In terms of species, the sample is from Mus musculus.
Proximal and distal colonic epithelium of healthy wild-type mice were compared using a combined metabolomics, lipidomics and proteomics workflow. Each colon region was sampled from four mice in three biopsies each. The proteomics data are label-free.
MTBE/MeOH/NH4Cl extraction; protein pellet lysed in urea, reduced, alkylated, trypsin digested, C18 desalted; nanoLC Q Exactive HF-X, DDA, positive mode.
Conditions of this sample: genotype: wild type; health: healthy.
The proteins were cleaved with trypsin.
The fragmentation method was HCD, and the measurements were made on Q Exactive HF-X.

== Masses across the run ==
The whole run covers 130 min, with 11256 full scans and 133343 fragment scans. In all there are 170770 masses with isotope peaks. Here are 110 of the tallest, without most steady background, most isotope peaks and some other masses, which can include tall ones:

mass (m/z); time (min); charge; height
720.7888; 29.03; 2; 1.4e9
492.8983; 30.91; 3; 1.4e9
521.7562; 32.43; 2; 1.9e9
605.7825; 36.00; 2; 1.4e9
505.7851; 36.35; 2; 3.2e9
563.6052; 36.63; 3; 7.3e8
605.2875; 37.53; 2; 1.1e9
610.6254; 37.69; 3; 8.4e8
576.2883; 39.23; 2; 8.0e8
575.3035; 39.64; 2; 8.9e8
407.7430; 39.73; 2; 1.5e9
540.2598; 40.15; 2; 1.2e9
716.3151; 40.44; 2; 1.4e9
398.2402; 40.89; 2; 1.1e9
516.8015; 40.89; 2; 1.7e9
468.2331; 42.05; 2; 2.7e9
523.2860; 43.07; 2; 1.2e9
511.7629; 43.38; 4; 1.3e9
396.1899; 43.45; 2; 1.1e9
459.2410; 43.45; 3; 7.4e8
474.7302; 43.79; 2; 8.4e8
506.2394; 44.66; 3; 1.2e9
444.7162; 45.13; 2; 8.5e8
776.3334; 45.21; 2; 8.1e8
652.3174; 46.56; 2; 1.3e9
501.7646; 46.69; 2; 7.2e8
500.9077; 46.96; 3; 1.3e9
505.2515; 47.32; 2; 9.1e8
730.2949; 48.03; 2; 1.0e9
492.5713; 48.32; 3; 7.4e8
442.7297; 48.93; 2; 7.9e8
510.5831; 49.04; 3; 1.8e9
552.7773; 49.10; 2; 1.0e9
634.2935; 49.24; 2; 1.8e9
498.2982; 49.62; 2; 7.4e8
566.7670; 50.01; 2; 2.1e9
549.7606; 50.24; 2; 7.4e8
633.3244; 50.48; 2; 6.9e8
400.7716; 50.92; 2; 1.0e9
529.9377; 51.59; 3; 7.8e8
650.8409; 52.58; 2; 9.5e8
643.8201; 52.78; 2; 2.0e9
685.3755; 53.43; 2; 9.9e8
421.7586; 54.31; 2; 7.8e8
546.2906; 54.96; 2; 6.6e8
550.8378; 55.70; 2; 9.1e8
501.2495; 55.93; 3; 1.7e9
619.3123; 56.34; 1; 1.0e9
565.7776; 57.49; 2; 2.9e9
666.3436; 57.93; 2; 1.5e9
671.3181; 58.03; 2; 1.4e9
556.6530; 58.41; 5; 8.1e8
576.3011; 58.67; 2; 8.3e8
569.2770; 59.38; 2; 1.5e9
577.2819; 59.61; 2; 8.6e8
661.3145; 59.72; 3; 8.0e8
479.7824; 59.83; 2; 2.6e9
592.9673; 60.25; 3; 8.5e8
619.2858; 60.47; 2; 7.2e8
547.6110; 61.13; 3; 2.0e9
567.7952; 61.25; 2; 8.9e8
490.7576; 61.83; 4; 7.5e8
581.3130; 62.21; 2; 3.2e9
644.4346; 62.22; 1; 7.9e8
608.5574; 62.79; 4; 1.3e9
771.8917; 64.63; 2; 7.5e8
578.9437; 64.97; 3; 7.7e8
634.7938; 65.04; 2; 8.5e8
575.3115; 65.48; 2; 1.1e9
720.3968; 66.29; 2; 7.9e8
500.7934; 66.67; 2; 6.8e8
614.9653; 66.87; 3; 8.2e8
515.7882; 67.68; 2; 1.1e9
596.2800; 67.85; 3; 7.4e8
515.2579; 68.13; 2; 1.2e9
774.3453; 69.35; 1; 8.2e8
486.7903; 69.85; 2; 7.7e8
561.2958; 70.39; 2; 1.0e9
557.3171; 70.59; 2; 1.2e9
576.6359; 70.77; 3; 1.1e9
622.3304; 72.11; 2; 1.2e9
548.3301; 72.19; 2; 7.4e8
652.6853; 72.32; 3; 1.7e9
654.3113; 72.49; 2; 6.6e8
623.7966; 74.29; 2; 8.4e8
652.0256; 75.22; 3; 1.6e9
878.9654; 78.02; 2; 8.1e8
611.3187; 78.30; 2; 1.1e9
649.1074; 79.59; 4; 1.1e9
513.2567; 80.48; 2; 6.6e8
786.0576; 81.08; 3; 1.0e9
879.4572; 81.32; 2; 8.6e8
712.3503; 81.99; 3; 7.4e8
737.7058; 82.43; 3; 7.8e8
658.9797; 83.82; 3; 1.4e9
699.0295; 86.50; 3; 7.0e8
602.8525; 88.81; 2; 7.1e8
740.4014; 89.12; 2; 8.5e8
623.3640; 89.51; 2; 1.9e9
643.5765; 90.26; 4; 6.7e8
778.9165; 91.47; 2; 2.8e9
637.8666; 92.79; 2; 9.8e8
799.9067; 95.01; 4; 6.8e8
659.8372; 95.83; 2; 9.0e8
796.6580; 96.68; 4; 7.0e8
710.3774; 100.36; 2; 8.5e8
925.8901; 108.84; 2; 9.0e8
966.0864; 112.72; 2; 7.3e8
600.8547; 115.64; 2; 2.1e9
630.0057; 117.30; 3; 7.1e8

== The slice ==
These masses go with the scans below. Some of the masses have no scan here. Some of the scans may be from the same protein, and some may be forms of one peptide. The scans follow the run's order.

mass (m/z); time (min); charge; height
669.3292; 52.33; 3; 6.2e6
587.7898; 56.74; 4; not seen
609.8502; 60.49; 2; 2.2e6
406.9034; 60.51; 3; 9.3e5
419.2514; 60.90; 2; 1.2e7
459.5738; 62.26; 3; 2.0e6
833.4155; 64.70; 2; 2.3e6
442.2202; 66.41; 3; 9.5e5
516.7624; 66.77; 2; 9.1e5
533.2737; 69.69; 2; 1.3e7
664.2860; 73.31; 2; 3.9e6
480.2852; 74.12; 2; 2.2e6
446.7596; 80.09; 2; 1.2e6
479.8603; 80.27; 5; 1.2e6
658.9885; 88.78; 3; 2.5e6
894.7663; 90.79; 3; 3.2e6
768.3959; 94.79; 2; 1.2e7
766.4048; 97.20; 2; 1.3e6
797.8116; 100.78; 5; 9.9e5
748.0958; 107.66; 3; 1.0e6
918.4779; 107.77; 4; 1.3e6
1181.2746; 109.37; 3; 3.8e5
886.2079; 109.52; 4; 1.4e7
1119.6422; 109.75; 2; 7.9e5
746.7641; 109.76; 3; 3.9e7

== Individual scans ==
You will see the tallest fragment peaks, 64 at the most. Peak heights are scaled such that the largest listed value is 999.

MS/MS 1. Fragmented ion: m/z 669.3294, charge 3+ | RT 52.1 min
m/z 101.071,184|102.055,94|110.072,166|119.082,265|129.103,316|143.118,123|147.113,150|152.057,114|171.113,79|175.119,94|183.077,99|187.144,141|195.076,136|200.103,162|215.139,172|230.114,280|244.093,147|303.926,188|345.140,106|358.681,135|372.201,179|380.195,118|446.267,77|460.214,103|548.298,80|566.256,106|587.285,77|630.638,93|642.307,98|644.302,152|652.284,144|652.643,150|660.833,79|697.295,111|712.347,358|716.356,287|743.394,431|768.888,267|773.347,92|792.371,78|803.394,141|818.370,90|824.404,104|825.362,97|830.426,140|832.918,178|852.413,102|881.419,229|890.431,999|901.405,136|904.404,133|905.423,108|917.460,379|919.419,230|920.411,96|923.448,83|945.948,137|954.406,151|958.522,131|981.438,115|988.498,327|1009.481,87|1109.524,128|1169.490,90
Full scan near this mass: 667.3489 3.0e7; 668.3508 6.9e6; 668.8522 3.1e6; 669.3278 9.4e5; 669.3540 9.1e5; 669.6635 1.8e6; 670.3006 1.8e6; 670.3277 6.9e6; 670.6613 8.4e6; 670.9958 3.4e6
Putative peptide: EFKEAGEQVASSPAEVAEK
Probability: 0.90
Close rivals: none close
From: 3-hydroxyisobutyrate dehydrogenase, mitochondrial (Hibadh, Q99L13)
Assignments: {"743.39": "y7", "917.46": "y9", "988.50": "y10", "129.10": "y1-H2O", "919.42": "b8", "101.07": "imm. Q", "372.20": "y7++", "644.30": "b6-H2O", "147.11": "y1", "830.43": "y8", "901.41": "b8-H2O", "460.21": "b8++", "102.06": "a1", "773.35": "b7-H2O", "446.27": "y4", "587.29": "b5-H2O"}
Probably co-isolated: TQDQISNIKYHEEFEK (3+), giving b2 230.11, b3 345.14, y6 818.37, y7 981.44, y8 1109.52

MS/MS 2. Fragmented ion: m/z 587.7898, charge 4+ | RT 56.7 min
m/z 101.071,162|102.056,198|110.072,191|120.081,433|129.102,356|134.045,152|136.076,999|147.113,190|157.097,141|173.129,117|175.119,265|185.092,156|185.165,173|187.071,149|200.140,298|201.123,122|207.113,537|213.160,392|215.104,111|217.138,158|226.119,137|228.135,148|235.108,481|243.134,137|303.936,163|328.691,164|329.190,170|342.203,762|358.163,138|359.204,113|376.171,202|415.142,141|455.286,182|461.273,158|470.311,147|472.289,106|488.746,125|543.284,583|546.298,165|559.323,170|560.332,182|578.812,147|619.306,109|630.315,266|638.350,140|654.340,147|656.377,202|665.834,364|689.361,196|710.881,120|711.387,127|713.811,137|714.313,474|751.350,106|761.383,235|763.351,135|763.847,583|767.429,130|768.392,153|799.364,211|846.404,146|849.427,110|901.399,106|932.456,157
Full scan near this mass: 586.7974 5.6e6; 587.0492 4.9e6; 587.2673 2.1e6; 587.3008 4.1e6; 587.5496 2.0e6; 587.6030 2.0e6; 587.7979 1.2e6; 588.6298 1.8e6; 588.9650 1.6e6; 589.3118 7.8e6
Putative peptide: EFKEAGEQVASSPAEVAEKADR
Probability: 0.60
Close rivals: another sequence or form [0.40]
From: 3-hydroxyisobutyrate dehydrogenase, mitochondrial (Hibadh, Q99L13), if the peptide is right
Assignments: {"543.28": "y10++", "120.08": "imm. F", "665.83": "y13++", "630.32": "y12++", "175.12": "y1", "102.06": "a1", "689.36": "y6", "101.07": "imm. Q", "901.40": "b8-H2O"}

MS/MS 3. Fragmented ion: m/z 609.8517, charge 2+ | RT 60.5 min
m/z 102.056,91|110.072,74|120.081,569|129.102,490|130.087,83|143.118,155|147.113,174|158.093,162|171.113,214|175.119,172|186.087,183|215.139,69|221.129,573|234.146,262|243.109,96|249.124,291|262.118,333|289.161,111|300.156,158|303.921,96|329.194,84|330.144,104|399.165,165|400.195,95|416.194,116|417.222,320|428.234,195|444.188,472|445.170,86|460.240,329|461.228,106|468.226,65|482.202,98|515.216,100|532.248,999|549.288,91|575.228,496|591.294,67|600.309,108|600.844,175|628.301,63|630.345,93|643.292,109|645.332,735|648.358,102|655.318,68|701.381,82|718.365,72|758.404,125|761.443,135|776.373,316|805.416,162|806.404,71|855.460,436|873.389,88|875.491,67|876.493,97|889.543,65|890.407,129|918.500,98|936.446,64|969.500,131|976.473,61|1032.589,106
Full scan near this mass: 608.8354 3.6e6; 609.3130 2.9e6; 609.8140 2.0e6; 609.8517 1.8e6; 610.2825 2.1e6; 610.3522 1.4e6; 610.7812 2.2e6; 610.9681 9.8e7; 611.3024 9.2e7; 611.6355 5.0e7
Putative peptide: ESIKLVSIDSK
Probability: 0.90
Close rivals: none close
From: Filamin-A (Flna, Q8BTM8) (or a close relative)
Assignments: {"129.10": "y1-H2O", "234.15": "y2", "600.84": "prec-H2O++", "147.11": "y1", "761.44": "y7", "648.36": "y6", "630.35": "y6-H2O", "549.29": "y5", "102.06": "a1", "130.09": "y1-NH3", "889.54": "y8"}

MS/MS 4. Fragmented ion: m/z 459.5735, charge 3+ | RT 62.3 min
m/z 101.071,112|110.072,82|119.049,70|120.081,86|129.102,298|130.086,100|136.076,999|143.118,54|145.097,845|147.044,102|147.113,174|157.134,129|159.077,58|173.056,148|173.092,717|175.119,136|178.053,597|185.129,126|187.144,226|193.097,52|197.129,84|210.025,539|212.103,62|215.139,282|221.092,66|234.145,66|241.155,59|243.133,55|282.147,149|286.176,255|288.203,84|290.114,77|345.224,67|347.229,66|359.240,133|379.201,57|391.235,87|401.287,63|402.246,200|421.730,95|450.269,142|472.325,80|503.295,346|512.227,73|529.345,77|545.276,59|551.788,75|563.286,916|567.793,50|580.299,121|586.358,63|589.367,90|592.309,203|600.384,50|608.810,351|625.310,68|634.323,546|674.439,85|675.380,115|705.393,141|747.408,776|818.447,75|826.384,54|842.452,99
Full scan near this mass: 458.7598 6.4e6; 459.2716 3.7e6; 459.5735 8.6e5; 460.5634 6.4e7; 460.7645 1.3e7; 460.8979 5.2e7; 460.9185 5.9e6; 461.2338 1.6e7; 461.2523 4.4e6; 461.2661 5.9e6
Putative peptide: LELGKDWESATK
Probability: 0.90
Close rivals: none close
From: Protein mono-ADP-ribosyltransferase PARP4 (Parp4, E9PYK3)
Assignments: {"129.10": "y1-H2O", "215.14": "a2", "147.11": "y1", "130.09": "y1-NH3", "842.45": "b7", "421.73": "b7++", "243.13": "b2", "567.79": "y10++"}

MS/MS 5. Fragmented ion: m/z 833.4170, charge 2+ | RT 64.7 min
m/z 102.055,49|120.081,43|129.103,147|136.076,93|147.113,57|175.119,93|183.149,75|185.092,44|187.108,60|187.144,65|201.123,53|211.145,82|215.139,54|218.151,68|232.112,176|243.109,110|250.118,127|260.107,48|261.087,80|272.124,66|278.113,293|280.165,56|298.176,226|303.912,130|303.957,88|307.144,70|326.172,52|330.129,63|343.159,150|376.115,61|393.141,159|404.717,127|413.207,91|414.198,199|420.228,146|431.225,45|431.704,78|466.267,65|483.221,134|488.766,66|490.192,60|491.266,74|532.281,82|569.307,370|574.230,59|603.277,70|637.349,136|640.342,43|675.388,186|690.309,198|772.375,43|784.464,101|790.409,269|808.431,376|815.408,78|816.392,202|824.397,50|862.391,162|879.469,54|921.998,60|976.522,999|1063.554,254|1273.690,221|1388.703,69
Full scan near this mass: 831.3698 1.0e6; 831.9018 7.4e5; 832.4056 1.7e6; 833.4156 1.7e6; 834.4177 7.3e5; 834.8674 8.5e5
Putative peptide: NYDPLSPAPAAPPAER
Probability: 0.99
Close rivals: none close
From: Protein mono-ADP-ribosyltransferase PARP4 (Parp4, E9PYK3)
Assignments: {"976.52": "y10", "808.43": "y8", "569.31": "y5", "278.11": "b2", "1063.55": "y11", "298.18": "internal-PLS", "1273.69": "y13", "690.31": "b6", "393.14": "b3", "637.35": "y13++", "250.12": "a2", "404.72": "y8++", "175.12": "y1", "136.08": "imm. Y", "211.15": "internal-PL", "532.28": "y11++", "261.09": "b2-NH3", "183.15": "internal-PL-CO", "603.28": "b5", "488.77": "y10++", "466.27": "internal-PLSPA", "376.12": "b3-NH3", "490.19": "b4", "280.17": "internal-PLS-H2O", "879.47": "y9", "201.12": "internal-LS", "326.17": "internal-DPL", "102.06": "imm. E", "260.11": "b2-H2O", "185.09": "internal-SP", "640.34": "y6"}

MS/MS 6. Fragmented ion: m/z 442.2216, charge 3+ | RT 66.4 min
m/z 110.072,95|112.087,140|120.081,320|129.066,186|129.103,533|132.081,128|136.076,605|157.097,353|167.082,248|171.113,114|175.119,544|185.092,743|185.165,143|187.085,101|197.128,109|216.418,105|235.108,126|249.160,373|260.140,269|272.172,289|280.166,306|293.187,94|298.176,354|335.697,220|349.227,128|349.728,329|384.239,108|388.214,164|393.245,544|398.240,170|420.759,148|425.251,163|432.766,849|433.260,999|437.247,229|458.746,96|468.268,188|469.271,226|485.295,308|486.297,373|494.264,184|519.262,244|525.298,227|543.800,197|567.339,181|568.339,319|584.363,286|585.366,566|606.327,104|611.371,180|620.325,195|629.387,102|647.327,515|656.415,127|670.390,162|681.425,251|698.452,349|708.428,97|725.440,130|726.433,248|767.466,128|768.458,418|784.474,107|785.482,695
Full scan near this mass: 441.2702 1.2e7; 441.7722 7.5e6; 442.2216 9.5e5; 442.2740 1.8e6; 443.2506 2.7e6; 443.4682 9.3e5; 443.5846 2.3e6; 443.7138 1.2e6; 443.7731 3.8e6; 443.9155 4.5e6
Putative peptide: TWFDKPNFNR
Probability: 0.90
Close rivals: none close
From: RNA-binding protein 26 (Rbm26, Q6NZN0)
Assignments: {"175.12": "y1", "647.33": "y5", "120.08": "imm. F", "260.14": "a2", "519.26": "y8++", "388.21": "y6++", "112.09": "imm. R-NH3"}

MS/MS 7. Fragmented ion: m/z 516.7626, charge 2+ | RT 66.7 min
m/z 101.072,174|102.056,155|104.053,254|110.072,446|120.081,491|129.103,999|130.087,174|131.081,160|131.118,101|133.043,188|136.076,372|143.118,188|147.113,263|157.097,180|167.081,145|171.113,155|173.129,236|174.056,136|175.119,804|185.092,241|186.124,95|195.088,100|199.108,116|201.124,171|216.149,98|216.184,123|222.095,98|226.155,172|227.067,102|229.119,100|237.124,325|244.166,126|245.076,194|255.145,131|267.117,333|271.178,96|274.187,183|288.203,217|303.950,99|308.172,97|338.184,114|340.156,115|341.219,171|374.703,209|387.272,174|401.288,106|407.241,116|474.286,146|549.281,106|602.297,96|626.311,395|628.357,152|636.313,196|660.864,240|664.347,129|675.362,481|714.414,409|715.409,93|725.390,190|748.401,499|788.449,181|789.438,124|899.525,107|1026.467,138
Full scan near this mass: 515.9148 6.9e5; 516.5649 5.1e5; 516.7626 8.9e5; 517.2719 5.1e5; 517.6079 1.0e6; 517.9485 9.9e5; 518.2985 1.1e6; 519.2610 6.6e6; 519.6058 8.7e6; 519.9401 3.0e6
Putative peptide: EDLC[Carbamidomethyl]QLVR
Probability: 0.99
Close rivals: none close
From: Protein mono-ADP-ribosyltransferase PARP4 (Parp4, E9PYK3)
Assignments: {"175.12": "y1", "675.36": "y5", "245.08": "b2", "133.04": "imm. C(cam)", "274.19": "y2", "788.45": "y6", "101.07": "imm. Q", "387.27": "y3", "102.06": "a1", "338.18": "y5++", "227.07": "b2-H2O"}

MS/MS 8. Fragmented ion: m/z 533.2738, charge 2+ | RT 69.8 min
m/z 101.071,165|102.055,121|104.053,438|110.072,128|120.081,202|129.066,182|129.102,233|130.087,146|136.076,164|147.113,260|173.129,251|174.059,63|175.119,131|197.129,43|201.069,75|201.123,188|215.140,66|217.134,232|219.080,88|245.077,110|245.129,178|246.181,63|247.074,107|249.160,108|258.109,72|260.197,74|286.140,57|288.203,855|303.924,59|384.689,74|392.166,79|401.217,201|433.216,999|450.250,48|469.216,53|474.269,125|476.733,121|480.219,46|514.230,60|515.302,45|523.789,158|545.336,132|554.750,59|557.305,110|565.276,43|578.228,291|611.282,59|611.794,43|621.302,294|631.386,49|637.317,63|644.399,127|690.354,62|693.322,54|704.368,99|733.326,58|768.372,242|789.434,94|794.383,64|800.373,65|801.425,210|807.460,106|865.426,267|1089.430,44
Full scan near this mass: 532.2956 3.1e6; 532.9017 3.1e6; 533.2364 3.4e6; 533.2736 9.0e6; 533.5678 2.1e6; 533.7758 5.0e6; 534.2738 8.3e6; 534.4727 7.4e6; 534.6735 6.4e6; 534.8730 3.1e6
Putative peptide: LSPFM[Oxidation]ADIR
Probability: 0.99
Close rivals: none close
From: Filamin-A (Flna, Q8BTM8)
Assignments: {"433.22": "y7++", "288.20": "y2", "104.05": "imm. M", "621.30": "y5", "578.23": "internal-PFM[Oxidation]AD", "865.43": "y7", "173.13": "a2", "768.37": "y6", "217.13": "internal-PF-CO", "801.43": "y7-CH4SO", "120.08": "imm. F", "401.22": "y7-CH4SO++", "201.12": "b2", "245.13": "internal-PF", "175.12": "y1", "474.27": "y4", "476.73": "y8++", "557.31": "y5-CH4SO", "704.37": "y6-CH4SO", "219.08": "internal-M[Oxidation]A", "392.17": "internal-PFM[Oxidation]", "384.69": "y6++"}

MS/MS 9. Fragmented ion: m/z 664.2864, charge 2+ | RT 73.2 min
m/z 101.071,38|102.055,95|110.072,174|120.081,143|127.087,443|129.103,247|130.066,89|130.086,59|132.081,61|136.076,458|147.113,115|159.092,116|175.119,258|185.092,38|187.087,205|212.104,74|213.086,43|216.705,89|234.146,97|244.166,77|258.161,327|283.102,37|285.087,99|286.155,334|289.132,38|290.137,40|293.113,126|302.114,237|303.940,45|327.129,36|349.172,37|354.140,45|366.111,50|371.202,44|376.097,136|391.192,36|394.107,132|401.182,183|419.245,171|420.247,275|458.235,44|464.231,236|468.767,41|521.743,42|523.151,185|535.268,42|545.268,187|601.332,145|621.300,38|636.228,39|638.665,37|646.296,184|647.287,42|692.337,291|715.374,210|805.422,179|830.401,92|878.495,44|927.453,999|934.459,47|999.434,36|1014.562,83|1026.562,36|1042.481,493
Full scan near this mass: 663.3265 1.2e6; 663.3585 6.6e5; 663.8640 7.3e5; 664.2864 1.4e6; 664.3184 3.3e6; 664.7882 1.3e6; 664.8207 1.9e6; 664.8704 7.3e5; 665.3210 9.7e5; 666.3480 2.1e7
Putative peptide: C[Pyro-carbamidomethyl]SYELFSSHSK
Probability: 0.70
Close rivals: another sequence or form [0.30]
From: Methionine-R-sulfoxide reductase B1 (Msrb1, Q9JLC3), if the peptide is right
Assignments: {"136.08": "imm. Y", "692.34": "y6", "129.10": "y1-H2O", "545.27": "y5", "523.15": "b4", "805.42": "y7", "110.07": "imm. H", "120.08": "imm. F", "376.10": "b3-H2O", "394.11": "b3", "147.11": "y1", "234.15": "y2", "102.06": "imm. E", "130.09": "y1-NH3", "366.11": "a3", "934.46": "y8", "458.24": "y4", "371.20": "y3", "636.23": "b5"}

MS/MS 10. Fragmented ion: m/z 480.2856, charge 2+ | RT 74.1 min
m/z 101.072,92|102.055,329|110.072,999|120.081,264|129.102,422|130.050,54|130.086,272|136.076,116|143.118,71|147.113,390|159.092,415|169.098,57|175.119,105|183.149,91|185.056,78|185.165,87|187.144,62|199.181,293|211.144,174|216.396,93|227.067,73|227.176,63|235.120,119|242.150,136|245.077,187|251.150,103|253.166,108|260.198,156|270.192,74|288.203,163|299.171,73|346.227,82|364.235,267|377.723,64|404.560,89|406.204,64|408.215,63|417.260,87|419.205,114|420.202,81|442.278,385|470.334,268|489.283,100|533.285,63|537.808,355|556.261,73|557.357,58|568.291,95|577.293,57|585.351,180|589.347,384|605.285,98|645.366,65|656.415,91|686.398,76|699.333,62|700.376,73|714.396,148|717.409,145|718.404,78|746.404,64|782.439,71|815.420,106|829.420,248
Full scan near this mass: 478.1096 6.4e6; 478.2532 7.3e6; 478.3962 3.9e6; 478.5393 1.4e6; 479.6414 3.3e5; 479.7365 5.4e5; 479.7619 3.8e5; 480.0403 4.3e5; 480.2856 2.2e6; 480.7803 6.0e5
Putative peptide: QLTM[Oxidation]PILK
Probability: 0.75
Close rivals: another sequence or form [0.25]
From: Lysine-specific demethylase 3A (Kdm3a, Q6PCM1), if the peptide is right
Assignments: {"129.10": "y1-H2O", "147.11": "y1", "130.09": "y1-NH3", "470.33": "y4", "260.20": "y2", "242.15": "b2", "101.07": "a1", "700.38": "b6"}

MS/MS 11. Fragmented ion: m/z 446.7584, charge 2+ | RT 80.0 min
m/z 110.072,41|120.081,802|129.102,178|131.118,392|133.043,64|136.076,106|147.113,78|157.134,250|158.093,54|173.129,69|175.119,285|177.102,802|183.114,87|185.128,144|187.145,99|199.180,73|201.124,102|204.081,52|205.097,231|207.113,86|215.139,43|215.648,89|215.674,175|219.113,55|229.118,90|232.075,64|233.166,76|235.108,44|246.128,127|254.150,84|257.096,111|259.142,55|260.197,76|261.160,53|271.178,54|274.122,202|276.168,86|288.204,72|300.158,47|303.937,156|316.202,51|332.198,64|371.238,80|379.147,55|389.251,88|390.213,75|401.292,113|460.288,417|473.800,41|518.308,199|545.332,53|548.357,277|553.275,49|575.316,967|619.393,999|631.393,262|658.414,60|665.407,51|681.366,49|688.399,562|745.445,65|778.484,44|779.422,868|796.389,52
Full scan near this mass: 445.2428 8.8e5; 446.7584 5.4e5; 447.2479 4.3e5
Putative peptide: IC[Carbamidomethyl]AFLLR
Probability: 0.99
Close rivals: none close
From: Actin filament-associated protein 1 (Afap1, Q80YS6) (or a close relative)
Assignments: {"619.39": "y5", "779.42": "y6", "120.08": "imm. F", "175.12": "y1", "548.36": "y4", "274.12": "b2", "246.13": "a2", "401.29": "y3", "390.21": "y6++", "288.20": "y2", "133.04": "imm. C(cam)", "332.20": "internal-AFL", "379.15": "internal-C[Carbamidomethyl]AF", "158.09": "y1-NH3", "271.18": "y2-NH3"}

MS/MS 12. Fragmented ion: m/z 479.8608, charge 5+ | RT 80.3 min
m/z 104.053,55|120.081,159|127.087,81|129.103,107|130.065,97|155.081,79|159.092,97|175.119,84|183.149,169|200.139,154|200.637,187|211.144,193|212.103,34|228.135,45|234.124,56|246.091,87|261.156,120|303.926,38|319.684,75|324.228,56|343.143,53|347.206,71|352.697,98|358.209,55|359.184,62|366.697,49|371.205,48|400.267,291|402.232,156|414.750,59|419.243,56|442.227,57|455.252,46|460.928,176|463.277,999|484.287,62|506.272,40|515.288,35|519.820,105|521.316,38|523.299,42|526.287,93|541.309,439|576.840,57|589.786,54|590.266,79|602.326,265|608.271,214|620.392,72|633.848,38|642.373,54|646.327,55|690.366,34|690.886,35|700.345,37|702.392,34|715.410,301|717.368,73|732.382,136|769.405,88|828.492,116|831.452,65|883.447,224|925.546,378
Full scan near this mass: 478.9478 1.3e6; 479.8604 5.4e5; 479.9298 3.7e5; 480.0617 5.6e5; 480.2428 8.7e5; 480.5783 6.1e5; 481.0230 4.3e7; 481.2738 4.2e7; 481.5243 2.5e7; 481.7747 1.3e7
Putative peptide: KPVKHTAMVSWGGVSIPNSPFR
Probability: 0.60
Close rivals: another sequence or form [0.40]
From: Filamin-A (Flna, Q8BTM8), if the peptide is right
Assignments: {"120.08": "imm. F", "159.09": "imm. W", "175.12": "y1", "717.37": "y6", "831.45": "b16-NH3++", "359.18": "y6++", "419.24": "y3", "104.05": "imm. M", "506.27": "y4", "700.35": "y6-NH3", "690.37": "b13++"}

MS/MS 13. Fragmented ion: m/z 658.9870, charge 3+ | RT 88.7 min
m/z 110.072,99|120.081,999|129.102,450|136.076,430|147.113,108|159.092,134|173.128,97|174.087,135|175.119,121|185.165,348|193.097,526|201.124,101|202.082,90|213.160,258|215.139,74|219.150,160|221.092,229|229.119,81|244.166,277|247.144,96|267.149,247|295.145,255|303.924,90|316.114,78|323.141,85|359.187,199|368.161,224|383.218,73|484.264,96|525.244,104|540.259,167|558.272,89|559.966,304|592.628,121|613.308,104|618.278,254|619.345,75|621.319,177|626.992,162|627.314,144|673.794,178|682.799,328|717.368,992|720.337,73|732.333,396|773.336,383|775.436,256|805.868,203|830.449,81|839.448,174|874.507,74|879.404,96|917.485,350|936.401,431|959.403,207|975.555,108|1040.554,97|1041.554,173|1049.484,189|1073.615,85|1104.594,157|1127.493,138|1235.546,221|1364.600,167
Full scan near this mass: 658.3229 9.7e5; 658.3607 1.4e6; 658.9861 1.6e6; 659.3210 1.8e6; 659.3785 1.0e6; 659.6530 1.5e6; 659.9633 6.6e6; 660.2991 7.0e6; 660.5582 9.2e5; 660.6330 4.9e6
Putative peptide: HTAMVSW[Dioxidation]GGVSIPNSPFR
Probability: 0.35
Close rivals: another sequence or form [0.65]
From: Filamin-A (Flna, Q8BTM8), if the peptide is right
Assignments: {"120.08": "imm. F", "717.37": "y6", "917.49": "y8", "959.40": "b9", "359.19": "y6++", "540.26": "b5", "1127.49": "b11-H2O", "159.09": "imm. W", "175.12": "y1", "110.07": "imm. H", "830.45": "y7"}

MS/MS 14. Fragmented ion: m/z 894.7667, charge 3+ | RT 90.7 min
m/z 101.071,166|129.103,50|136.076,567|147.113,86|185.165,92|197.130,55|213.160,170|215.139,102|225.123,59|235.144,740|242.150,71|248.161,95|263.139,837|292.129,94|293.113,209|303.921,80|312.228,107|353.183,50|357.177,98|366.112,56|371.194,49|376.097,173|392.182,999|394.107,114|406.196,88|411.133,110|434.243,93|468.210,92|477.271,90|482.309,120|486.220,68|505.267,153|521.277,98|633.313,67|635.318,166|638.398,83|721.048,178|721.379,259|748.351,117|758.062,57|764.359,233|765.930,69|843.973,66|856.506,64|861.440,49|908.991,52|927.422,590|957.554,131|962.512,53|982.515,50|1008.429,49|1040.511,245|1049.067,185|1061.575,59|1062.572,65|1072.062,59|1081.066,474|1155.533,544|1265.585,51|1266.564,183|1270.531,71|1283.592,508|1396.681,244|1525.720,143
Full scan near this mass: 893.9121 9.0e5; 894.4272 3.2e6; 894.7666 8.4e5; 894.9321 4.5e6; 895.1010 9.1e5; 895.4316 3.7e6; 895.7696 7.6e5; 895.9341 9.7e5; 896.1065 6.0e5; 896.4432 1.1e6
Putative peptide: C[Carbamidomethyl]SYQ[Ammonia-loss]PTM[Oxidation]EGVHTVHVTFAGVPIPR
Probability: 0.20
Close rivals: C[Carbamidomethyl]SYQ[Ammonia-loss]P[Oxidation]TMEGVHTVHVTFAGVPIPR [0.10]; another sequence or form [0.70]
Too few site-determining ions to place the modification firmly.
From: Filamin-A (Flna, Q8BTM8), if the peptide is right
Assignments (first sequence): {"136.08": "imm. Y", "1081.07": "y20++", "1049.07": "y20-CH4SO++", "957.55": "y9", "482.31": "y4", "411.13": "b3", "638.40": "y6", "765.93": "y14++", "843.97": "y16++", "856.51": "y8", "1072.06": "y20-H2O++"}

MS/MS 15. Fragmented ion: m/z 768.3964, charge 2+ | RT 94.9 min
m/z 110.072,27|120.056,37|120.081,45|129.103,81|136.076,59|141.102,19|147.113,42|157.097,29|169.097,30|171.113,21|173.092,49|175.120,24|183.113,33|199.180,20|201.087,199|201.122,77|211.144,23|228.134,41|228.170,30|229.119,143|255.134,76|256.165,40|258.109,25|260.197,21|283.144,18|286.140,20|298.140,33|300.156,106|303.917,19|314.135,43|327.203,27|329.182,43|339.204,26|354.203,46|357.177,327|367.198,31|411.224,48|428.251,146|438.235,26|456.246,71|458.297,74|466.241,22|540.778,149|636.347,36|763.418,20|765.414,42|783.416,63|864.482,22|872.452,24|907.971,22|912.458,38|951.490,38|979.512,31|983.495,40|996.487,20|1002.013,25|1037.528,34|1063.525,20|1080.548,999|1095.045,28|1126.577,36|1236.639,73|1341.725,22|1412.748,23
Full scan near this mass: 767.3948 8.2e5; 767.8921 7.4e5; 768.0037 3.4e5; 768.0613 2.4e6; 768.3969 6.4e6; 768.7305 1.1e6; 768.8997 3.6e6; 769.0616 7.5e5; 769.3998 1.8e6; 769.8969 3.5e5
Putative peptide: AEVGVPAEFGIW[Trp->Kynurenin]TR
Probability: 0.85
Close rivals: another sequence or form [0.15]
From: Filamin-A (Flna, Q8BTM8)
Assignments: {"1080.55": "y9", "357.18": "b4", "201.09": "b2", "540.78": "y9++", "428.25": "a5", "229.12": "internal-EV", "300.16": "b3", "129.10": "internal-VG-CO", "201.12": "internal-EV-CO", "1236.64": "y11", "456.25": "b5", "783.42": "y6", "173.09": "a2", "120.08": "imm. F", "329.18": "a4", "256.17": "internal-VGV", "983.50": "y8", "912.46": "y7", "636.35": "y5", "298.14": "internal-PAE", "169.10": "internal-PA", "157.10": "internal-VG", "438.24": "b5-H2O", "175.12": "y1", "466.24": "y3", "171.11": "internal-GI", "286.14": "internal-EVG", "1063.53": "y9-NH3", "141.10": "internal-PA-CO"}

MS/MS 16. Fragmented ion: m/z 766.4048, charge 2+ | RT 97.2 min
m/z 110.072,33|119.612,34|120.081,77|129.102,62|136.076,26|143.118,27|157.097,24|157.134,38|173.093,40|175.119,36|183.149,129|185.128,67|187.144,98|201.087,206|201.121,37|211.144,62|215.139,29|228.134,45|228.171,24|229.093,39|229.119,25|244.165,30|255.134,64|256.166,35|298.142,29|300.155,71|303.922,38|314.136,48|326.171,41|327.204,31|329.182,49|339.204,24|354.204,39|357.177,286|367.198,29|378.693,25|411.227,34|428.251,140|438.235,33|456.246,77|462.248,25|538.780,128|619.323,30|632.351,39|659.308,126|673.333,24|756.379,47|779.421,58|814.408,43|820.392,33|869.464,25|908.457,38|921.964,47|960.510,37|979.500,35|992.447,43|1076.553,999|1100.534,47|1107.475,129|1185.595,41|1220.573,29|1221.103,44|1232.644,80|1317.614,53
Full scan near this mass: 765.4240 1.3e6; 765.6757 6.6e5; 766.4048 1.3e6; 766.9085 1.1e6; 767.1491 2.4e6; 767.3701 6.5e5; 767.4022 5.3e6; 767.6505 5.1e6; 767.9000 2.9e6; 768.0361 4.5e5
Compared with scan 15, the neutral mass is about 3.98 Da lighter. The peaks in common include scan 15's b2, b3, b4, b5 and y1. Shifted by that mass: that scan's y3 to 462.25, y5 to 632.35, y6 to 779.42, y7 to 908.46, y8 to 979.50.
Putative peptide: AEVGVPAEFGIWTR
Probability: 0.90
Close rivals: none close
From: Filamin-A (Flna, Q8BTM8)
Assignments: {"1076.55": "y9", "357.18": "b4", "201.09": "b2", "428.25": "a5", "538.78": "y9++", "1232.64": "y11", "120.08": "imm. F", "456.25": "b5", "300.16": "b3", "129.10": "internal-VG-CO", "779.42": "y6", "329.18": "a4", "173.09": "a2", "632.35": "y5", "908.46": "y7", "175.12": "y1", "979.50": "y8", "256.17": "internal-VGV", "438.24": "b5-H2O", "298.14": "internal-PAE", "462.25": "y3", "229.12": "internal-EV", "157.10": "internal-VG"}
Probably co-isolated: TIPIDGDFFSYTR (2+), giving b2 215.14, y5 673.33, y8 992.45, y9 1107.48, y11 1317.61

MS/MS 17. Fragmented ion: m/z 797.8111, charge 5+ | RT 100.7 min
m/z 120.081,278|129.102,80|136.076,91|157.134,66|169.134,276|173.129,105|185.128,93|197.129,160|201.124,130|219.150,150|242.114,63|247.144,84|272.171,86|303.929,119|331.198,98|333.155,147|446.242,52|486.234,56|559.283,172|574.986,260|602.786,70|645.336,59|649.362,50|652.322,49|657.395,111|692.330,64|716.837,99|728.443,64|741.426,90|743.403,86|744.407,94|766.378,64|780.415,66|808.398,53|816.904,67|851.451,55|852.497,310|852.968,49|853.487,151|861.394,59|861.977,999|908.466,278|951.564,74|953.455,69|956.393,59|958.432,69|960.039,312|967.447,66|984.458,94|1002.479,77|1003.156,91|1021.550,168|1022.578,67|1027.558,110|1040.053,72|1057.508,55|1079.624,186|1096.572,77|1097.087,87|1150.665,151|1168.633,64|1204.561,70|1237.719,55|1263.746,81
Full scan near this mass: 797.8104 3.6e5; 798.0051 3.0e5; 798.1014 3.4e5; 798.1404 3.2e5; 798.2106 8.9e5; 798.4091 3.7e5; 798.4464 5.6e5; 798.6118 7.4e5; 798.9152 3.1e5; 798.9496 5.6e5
Putative peptide: FVPREEGPYEVEVTYDGVPVPGSPFPLEAVAPTKPSK
Probability: 0.90
Close rivals: none close
From: Filamin-A (Flna, Q8BTM8)
Assignments: {"861.98": "y17++", "960.04": "y19++", "120.08": "imm. F", "169.13": "internal-VP-CO", "574.99": "y17+++", "197.13": "internal-VP", "219.15": "a2", "201.12": "internal-VT", "657.40": "y6", "173.13": "internal-VT-CO", "716.84": "b12++", "331.20": "y3", "984.46": "b17++", "136.08": "imm. Y", "741.43": "y14++", "247.14": "b2", "129.10": "y1-H2O", "602.79": "b10++", "1204.56": "b10", "816.90": "b14++", "766.38": "b13++", "728.44": "y7", "1168.63": "y23-NH3++", "242.11": "internal-PGS", "486.23": "internal-PGSPF", "1237.72": "y12", "1057.51": "b9-H2O", "808.40": "b14-NH3++", "652.32": "b11++", "852.97": "y17-H2O++"}

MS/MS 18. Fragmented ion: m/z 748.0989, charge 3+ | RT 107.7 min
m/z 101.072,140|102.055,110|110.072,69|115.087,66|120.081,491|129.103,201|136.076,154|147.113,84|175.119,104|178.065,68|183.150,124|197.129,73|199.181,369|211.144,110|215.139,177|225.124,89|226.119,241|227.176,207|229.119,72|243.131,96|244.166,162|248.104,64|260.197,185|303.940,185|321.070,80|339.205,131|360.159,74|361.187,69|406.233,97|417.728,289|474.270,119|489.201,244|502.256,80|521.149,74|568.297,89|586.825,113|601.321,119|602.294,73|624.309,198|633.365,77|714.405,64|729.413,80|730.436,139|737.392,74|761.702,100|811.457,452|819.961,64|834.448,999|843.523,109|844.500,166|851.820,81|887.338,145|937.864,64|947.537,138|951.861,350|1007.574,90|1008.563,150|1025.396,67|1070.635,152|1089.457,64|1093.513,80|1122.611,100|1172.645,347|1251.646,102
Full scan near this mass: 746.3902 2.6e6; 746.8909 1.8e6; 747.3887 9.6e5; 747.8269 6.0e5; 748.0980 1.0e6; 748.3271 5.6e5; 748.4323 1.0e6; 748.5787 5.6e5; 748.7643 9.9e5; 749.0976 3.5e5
Putative peptide: LLGW[Trp->Kynurenin]IQNKLPQLPITNFSR
Probability: 0.40
Close rivals: another sequence or form [0.60]
From: Filamin-A (Flna, Q8BTM8), if the peptide is right
Assignments: {"834.45": "y7", "120.08": "imm. F", "199.18": "a2", "1172.65": "y10", "417.73": "y7++", "226.12": "internal-PQ", "227.18": "b2", "624.31": "y5", "215.14": "internal-IT", "1070.64": "b9", "1008.56": "y17++", "101.07": "imm. Q", "947.54": "y8", "339.21": "internal-LPQ", "183.15": "internal-LP-CO", "474.27": "b4", "586.83": "y10++", "211.14": "internal-LP", "175.12": "y1", "737.39": "y6", "197.13": "internal-IT-H2O", "361.19": "internal-LGW[Trp->Kynurenin]", "248.10": "internal-GW[Trp->Kynurenin]"}

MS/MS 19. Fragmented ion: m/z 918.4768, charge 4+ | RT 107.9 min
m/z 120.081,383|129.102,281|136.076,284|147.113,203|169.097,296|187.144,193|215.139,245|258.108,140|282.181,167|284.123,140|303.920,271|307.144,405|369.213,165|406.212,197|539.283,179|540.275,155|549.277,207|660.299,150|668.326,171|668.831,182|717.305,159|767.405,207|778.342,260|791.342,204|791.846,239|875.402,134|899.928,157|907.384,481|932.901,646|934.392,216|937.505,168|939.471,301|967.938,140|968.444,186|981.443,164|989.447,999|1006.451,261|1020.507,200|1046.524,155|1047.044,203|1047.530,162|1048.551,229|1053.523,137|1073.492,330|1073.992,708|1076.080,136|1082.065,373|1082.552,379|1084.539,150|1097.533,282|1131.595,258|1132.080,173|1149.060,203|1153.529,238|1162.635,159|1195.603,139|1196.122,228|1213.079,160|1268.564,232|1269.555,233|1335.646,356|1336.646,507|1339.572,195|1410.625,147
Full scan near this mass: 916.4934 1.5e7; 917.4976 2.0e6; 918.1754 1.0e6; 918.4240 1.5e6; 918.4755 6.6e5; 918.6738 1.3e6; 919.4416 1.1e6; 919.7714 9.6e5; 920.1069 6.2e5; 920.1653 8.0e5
Putative peptide: QSKPVTTPEEIAQVATISANGDKDIGN[Deamidated]IISDAMKK
Probability: 0.30
Close rivals: QSKPVTTPEEIAQVATISAN[Deamidated]GDKDIGNIISDAMKK [0.25]; another sequence or form [0.45]
Too few site-determining ions to place the modification firmly.
From: 60 kDa heat shock protein, mitochondrial (Hspd1, P63038), if the peptide is right
Assignments (first sequence): {"1082.07": "y21++", "939.47": "y18++", "1097.53": "b10", "129.10": "y1-H2O", "1131.60": "y22++", "549.28": "b10++", "147.11": "y1", "539.28": "y10++", "1046.52": "y20++", "540.28": "b10-H2O++", "1195.60": "y23++", "1053.52": "b21-NH3++"}

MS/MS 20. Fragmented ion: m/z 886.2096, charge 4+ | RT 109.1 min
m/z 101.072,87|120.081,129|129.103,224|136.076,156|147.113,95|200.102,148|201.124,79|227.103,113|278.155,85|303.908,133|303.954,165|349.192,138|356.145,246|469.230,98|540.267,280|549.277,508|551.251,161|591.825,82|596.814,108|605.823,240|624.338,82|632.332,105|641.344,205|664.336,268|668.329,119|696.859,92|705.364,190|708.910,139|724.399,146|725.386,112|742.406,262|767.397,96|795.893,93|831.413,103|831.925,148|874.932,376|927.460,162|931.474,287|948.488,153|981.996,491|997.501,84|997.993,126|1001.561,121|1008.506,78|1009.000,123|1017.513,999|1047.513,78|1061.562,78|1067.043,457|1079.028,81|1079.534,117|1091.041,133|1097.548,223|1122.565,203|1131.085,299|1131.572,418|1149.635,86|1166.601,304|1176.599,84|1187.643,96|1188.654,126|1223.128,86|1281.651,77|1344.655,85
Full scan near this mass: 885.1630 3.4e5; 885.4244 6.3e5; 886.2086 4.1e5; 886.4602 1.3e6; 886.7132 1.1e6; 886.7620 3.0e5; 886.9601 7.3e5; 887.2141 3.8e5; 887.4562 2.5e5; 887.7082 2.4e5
Putative peptide: QSKPVTTPEEIAQVATISANGDKDIGNIISDAMK
Probability: 0.99
Close rivals: none close
From: 60 kDa heat shock protein, mitochondrial (Hspd1, P63038)
Assignments: {"1017.51": "y20++", "549.28": "b10++", "982.00": "y19++", "1067.04": "y21++", "874.93": "y17++", "1166.60": "y23++", "1131.09": "y22++", "931.47": "y18++", "540.27": "b10-H2O++", "664.34": "y6", "742.41": "b7", "356.15": "internal-PEE", "605.82": "b11++", "129.10": "y1-H2O", "1097.55": "b10", "641.34": "b12++", "1122.57": "y22-NH3++", "705.36": "b13++", "551.25": "y5", "948.49": "y9", "200.10": "internal-AQ", "724.40": "b7-H2O", "349.19": "y3", "1009.00": "y20-NH3++", "668.33": "internal-PEEIAQ", "1079.53": "b10-H2O", "227.10": "internal-PE", "725.39": "b7-NH3", "596.81": "b11-H2O++", "632.33": "b12-H2O++", "831.41": "y16++", "469.23": "internal-PEEI", "147.11": "y1", "795.89": "y15++", "696.86": "b13-NH3++", "101.07": "a1", "1223.13": "y24++", "278.16": "y2", "1176.60": "y11", "624.34": "b6-NH3", "201.12": "internal-VT", "1008.51": "y20-H2O++", "1061.56": "y10", "1281.65": "b12"}

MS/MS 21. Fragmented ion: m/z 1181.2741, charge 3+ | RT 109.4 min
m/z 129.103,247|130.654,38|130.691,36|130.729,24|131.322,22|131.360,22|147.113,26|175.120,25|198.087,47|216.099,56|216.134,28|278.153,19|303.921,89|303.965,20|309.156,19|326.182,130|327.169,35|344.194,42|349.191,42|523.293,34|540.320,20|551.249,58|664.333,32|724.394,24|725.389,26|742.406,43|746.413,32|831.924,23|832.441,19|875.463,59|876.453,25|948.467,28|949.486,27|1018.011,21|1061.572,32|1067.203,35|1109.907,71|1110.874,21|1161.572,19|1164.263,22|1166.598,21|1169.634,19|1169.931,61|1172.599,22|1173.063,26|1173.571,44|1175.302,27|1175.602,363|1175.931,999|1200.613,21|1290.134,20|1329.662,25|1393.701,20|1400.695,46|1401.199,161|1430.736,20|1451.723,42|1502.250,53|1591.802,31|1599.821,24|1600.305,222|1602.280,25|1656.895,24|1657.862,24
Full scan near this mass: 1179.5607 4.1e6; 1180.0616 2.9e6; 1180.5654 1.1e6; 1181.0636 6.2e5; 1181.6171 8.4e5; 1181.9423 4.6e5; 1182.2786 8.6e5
The same neutral mass as scan 20, in a different charge state and at about the same time. Recurring here: scan 20's b7, y1, y2, y3, y5, y6, y10 and y23++.
Putative peptide: QSKPVTTPEEIAQVATISANGDKDIGNIISDAMK
Probability: 0.90
Close rivals: none close
From: 60 kDa heat shock protein, mitochondrial (Hspd1, P63038)
Assignments: {"1175.93": "prec-NH3+++ isotope", "1175.60": "prec-NH3+++", "129.10": "y1-H2O", "326.18": "b3-H2O", "551.25": "y5", "216.10": "b2", "198.09": "b2-H2O", "1400.70": "y27++", "742.41": "b7", "344.19": "b3", "349.19": "y3", "327.17": "b3-NH3", "523.29": "b5-NH3", "1061.57": "y10", "664.33": "y6", "147.11": "y1", "725.39": "b7-NH3", "1599.82": "y31++", "724.39": "b7-H2O", "1166.60": "y23++", "540.32": "b5", "1430.74": "b28-H2O++", "278.15": "y2", "832.44": "b16-NH3++"}

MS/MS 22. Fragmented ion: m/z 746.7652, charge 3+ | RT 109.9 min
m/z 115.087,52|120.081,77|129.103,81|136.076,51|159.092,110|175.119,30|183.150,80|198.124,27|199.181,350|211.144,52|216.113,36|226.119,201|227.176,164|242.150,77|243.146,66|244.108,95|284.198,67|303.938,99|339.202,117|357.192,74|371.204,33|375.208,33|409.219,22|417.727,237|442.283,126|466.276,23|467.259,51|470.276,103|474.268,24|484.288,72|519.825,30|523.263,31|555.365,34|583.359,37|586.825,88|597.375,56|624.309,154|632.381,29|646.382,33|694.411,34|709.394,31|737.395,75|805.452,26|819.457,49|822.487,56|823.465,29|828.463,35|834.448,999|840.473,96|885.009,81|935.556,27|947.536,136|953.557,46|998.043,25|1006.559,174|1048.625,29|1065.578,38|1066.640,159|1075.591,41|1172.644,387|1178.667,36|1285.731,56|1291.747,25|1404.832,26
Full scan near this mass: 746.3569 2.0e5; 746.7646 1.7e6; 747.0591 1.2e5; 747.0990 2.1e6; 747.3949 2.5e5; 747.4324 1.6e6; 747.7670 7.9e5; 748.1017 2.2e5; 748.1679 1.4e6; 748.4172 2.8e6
Putative peptide: LLGWIQNKLPQLPITNFSR
Probability: 0.99
Close rivals: none close
From: Filamin-A (Flna, Q8BTM8)
Assignments: {"834.45": "y7", "1172.64": "y10", "199.18": "a2", "417.73": "y7++", "226.12": "internal-PQ", "1006.56": "y17++", "227.18": "b2", "1066.64": "b9", "624.31": "y5", "947.54": "y8", "442.28": "a4", "339.20": "internal-LPQ", "159.09": "imm. W", "470.28": "b4", "244.11": "internal-GW", "586.83": "y10++", "885.01": "y15++", "183.15": "internal-LP-CO", "242.15": "internal-IQ", "120.08": "imm. F", "737.40": "y6", "357.19": "internal-LGW", "484.29": "internal-IQNK", "284.20": "b3", "243.15": "internal-NK", "1285.73": "y11", "211.14": "internal-LP", "819.46": "y14-H2O++", "953.56": "b8", "1075.59": "y9", "583.36": "b5", "216.11": "internal-GW-CO", "828.46": "y14++", "694.41": "b12-NH3++", "555.37": "a5", "646.38": "b11++", "371.20": "internal-QNK", "523.26": "y4", "175.12": "y1", "1048.63": "b9-H2O", "198.12": "internal-PQ-CO", "1404.83": "b12", "1291.75": "b11", "998.04": "y17-NH3++", "474.27": "y8++", "409.22": "y3"}

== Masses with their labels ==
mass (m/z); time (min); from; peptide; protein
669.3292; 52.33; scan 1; EFKEAGEQVASSPAEVAEK; Hibadh
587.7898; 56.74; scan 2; EFKEAGEQVASSPAEVAEKADR (uncertain); Hibadh, if the peptide is right
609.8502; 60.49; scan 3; ESIKLVSIDSK; Flna (or a close relative)
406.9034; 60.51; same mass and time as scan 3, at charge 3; ESIKLVSIDSK; Flna (or a close relative)
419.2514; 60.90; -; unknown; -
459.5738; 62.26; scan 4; LELGKDWESATK; Parp4
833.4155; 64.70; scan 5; NYDPLSPAPAAPPAER; Parp4
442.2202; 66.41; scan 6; TWFDKPNFNR; Rbm26
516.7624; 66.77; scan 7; EDLC[Carbamidomethyl]QLVR; Parp4
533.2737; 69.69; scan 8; LSPFM[Oxidation]ADIR; Flna
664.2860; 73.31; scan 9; C[Pyro-carbamidomethyl]SYELFSSHSK (uncertain); Msrb1, if the peptide is right
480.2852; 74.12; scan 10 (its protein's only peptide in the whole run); QLTM[Oxidation]PILK (uncertain); Kdm3a, if the peptide is right (rests on one peptide)
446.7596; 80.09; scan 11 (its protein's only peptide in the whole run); IC[Carbamidomethyl]AFLLR; Afap1 (or a close relative) (rests on one peptide)
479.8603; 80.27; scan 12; KPVKHTAMVSWGGVSIPNSPFR (uncertain); Flna, if the peptide is right
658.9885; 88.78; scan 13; HTAMVSW[Dioxidation]GGVSIPNSPFR (only a guess); Flna, if the peptide is right
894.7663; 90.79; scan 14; C[Carbamidomethyl]SYQ[Ammonia-loss]PTM[Oxidation]EGVHTVHVTFAGVPIPR (only a guess); Flna, if the peptide is right
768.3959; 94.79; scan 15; AEVGVPAEFGIW[Trp->Kynurenin]TR; Flna
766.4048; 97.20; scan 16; AEVGVPAEFGIWTR; Flna
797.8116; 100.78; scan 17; FVPREEGPYEVEVTYDGVPVPGSPFPLEAVAPTKPSK; Flna
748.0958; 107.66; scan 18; LLGW[Trp->Kynurenin]IQNKLPQLPITNFSR (only a guess); Flna, if the peptide is right
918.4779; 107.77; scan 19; QSKPVTTPEEIAQVATISANGDKDIGN[Deamidated]IISDAMKK (only a guess); Hspd1, if the peptide is right
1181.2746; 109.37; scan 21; QSKPVTTPEEIAQVATISANGDKDIGNIISDAMK; Hspd1
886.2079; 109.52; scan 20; QSKPVTTPEEIAQVATISANGDKDIGNIISDAMK; Hspd1
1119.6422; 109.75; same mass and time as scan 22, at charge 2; LLGWIQNKLPQLPITNFSR; Flna
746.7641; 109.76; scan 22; LLGWIQNKLPQLPITNFSR; Flna

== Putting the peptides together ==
- Scans 3, 8, 15, 16, 17 and 22: 5 peptides of Filamin-A (Flna, Q8BTM8). These scans cover residues 117-127, 172-190, 656-664, 1033-1069 and 2251-2264 of its 2647 residues. 1 of the peptides could also come from a close relative. Scans 12, 13, 14 and 18 may belong here too.
- Scans 4, 5 and 7: 3 peptides of Protein mono-ADP-ribosyltransferase PARP4 (Parp4, E9PYK3). These scans cover residues 91-106, 340-347 and 1936-1947 of its 1969 residues.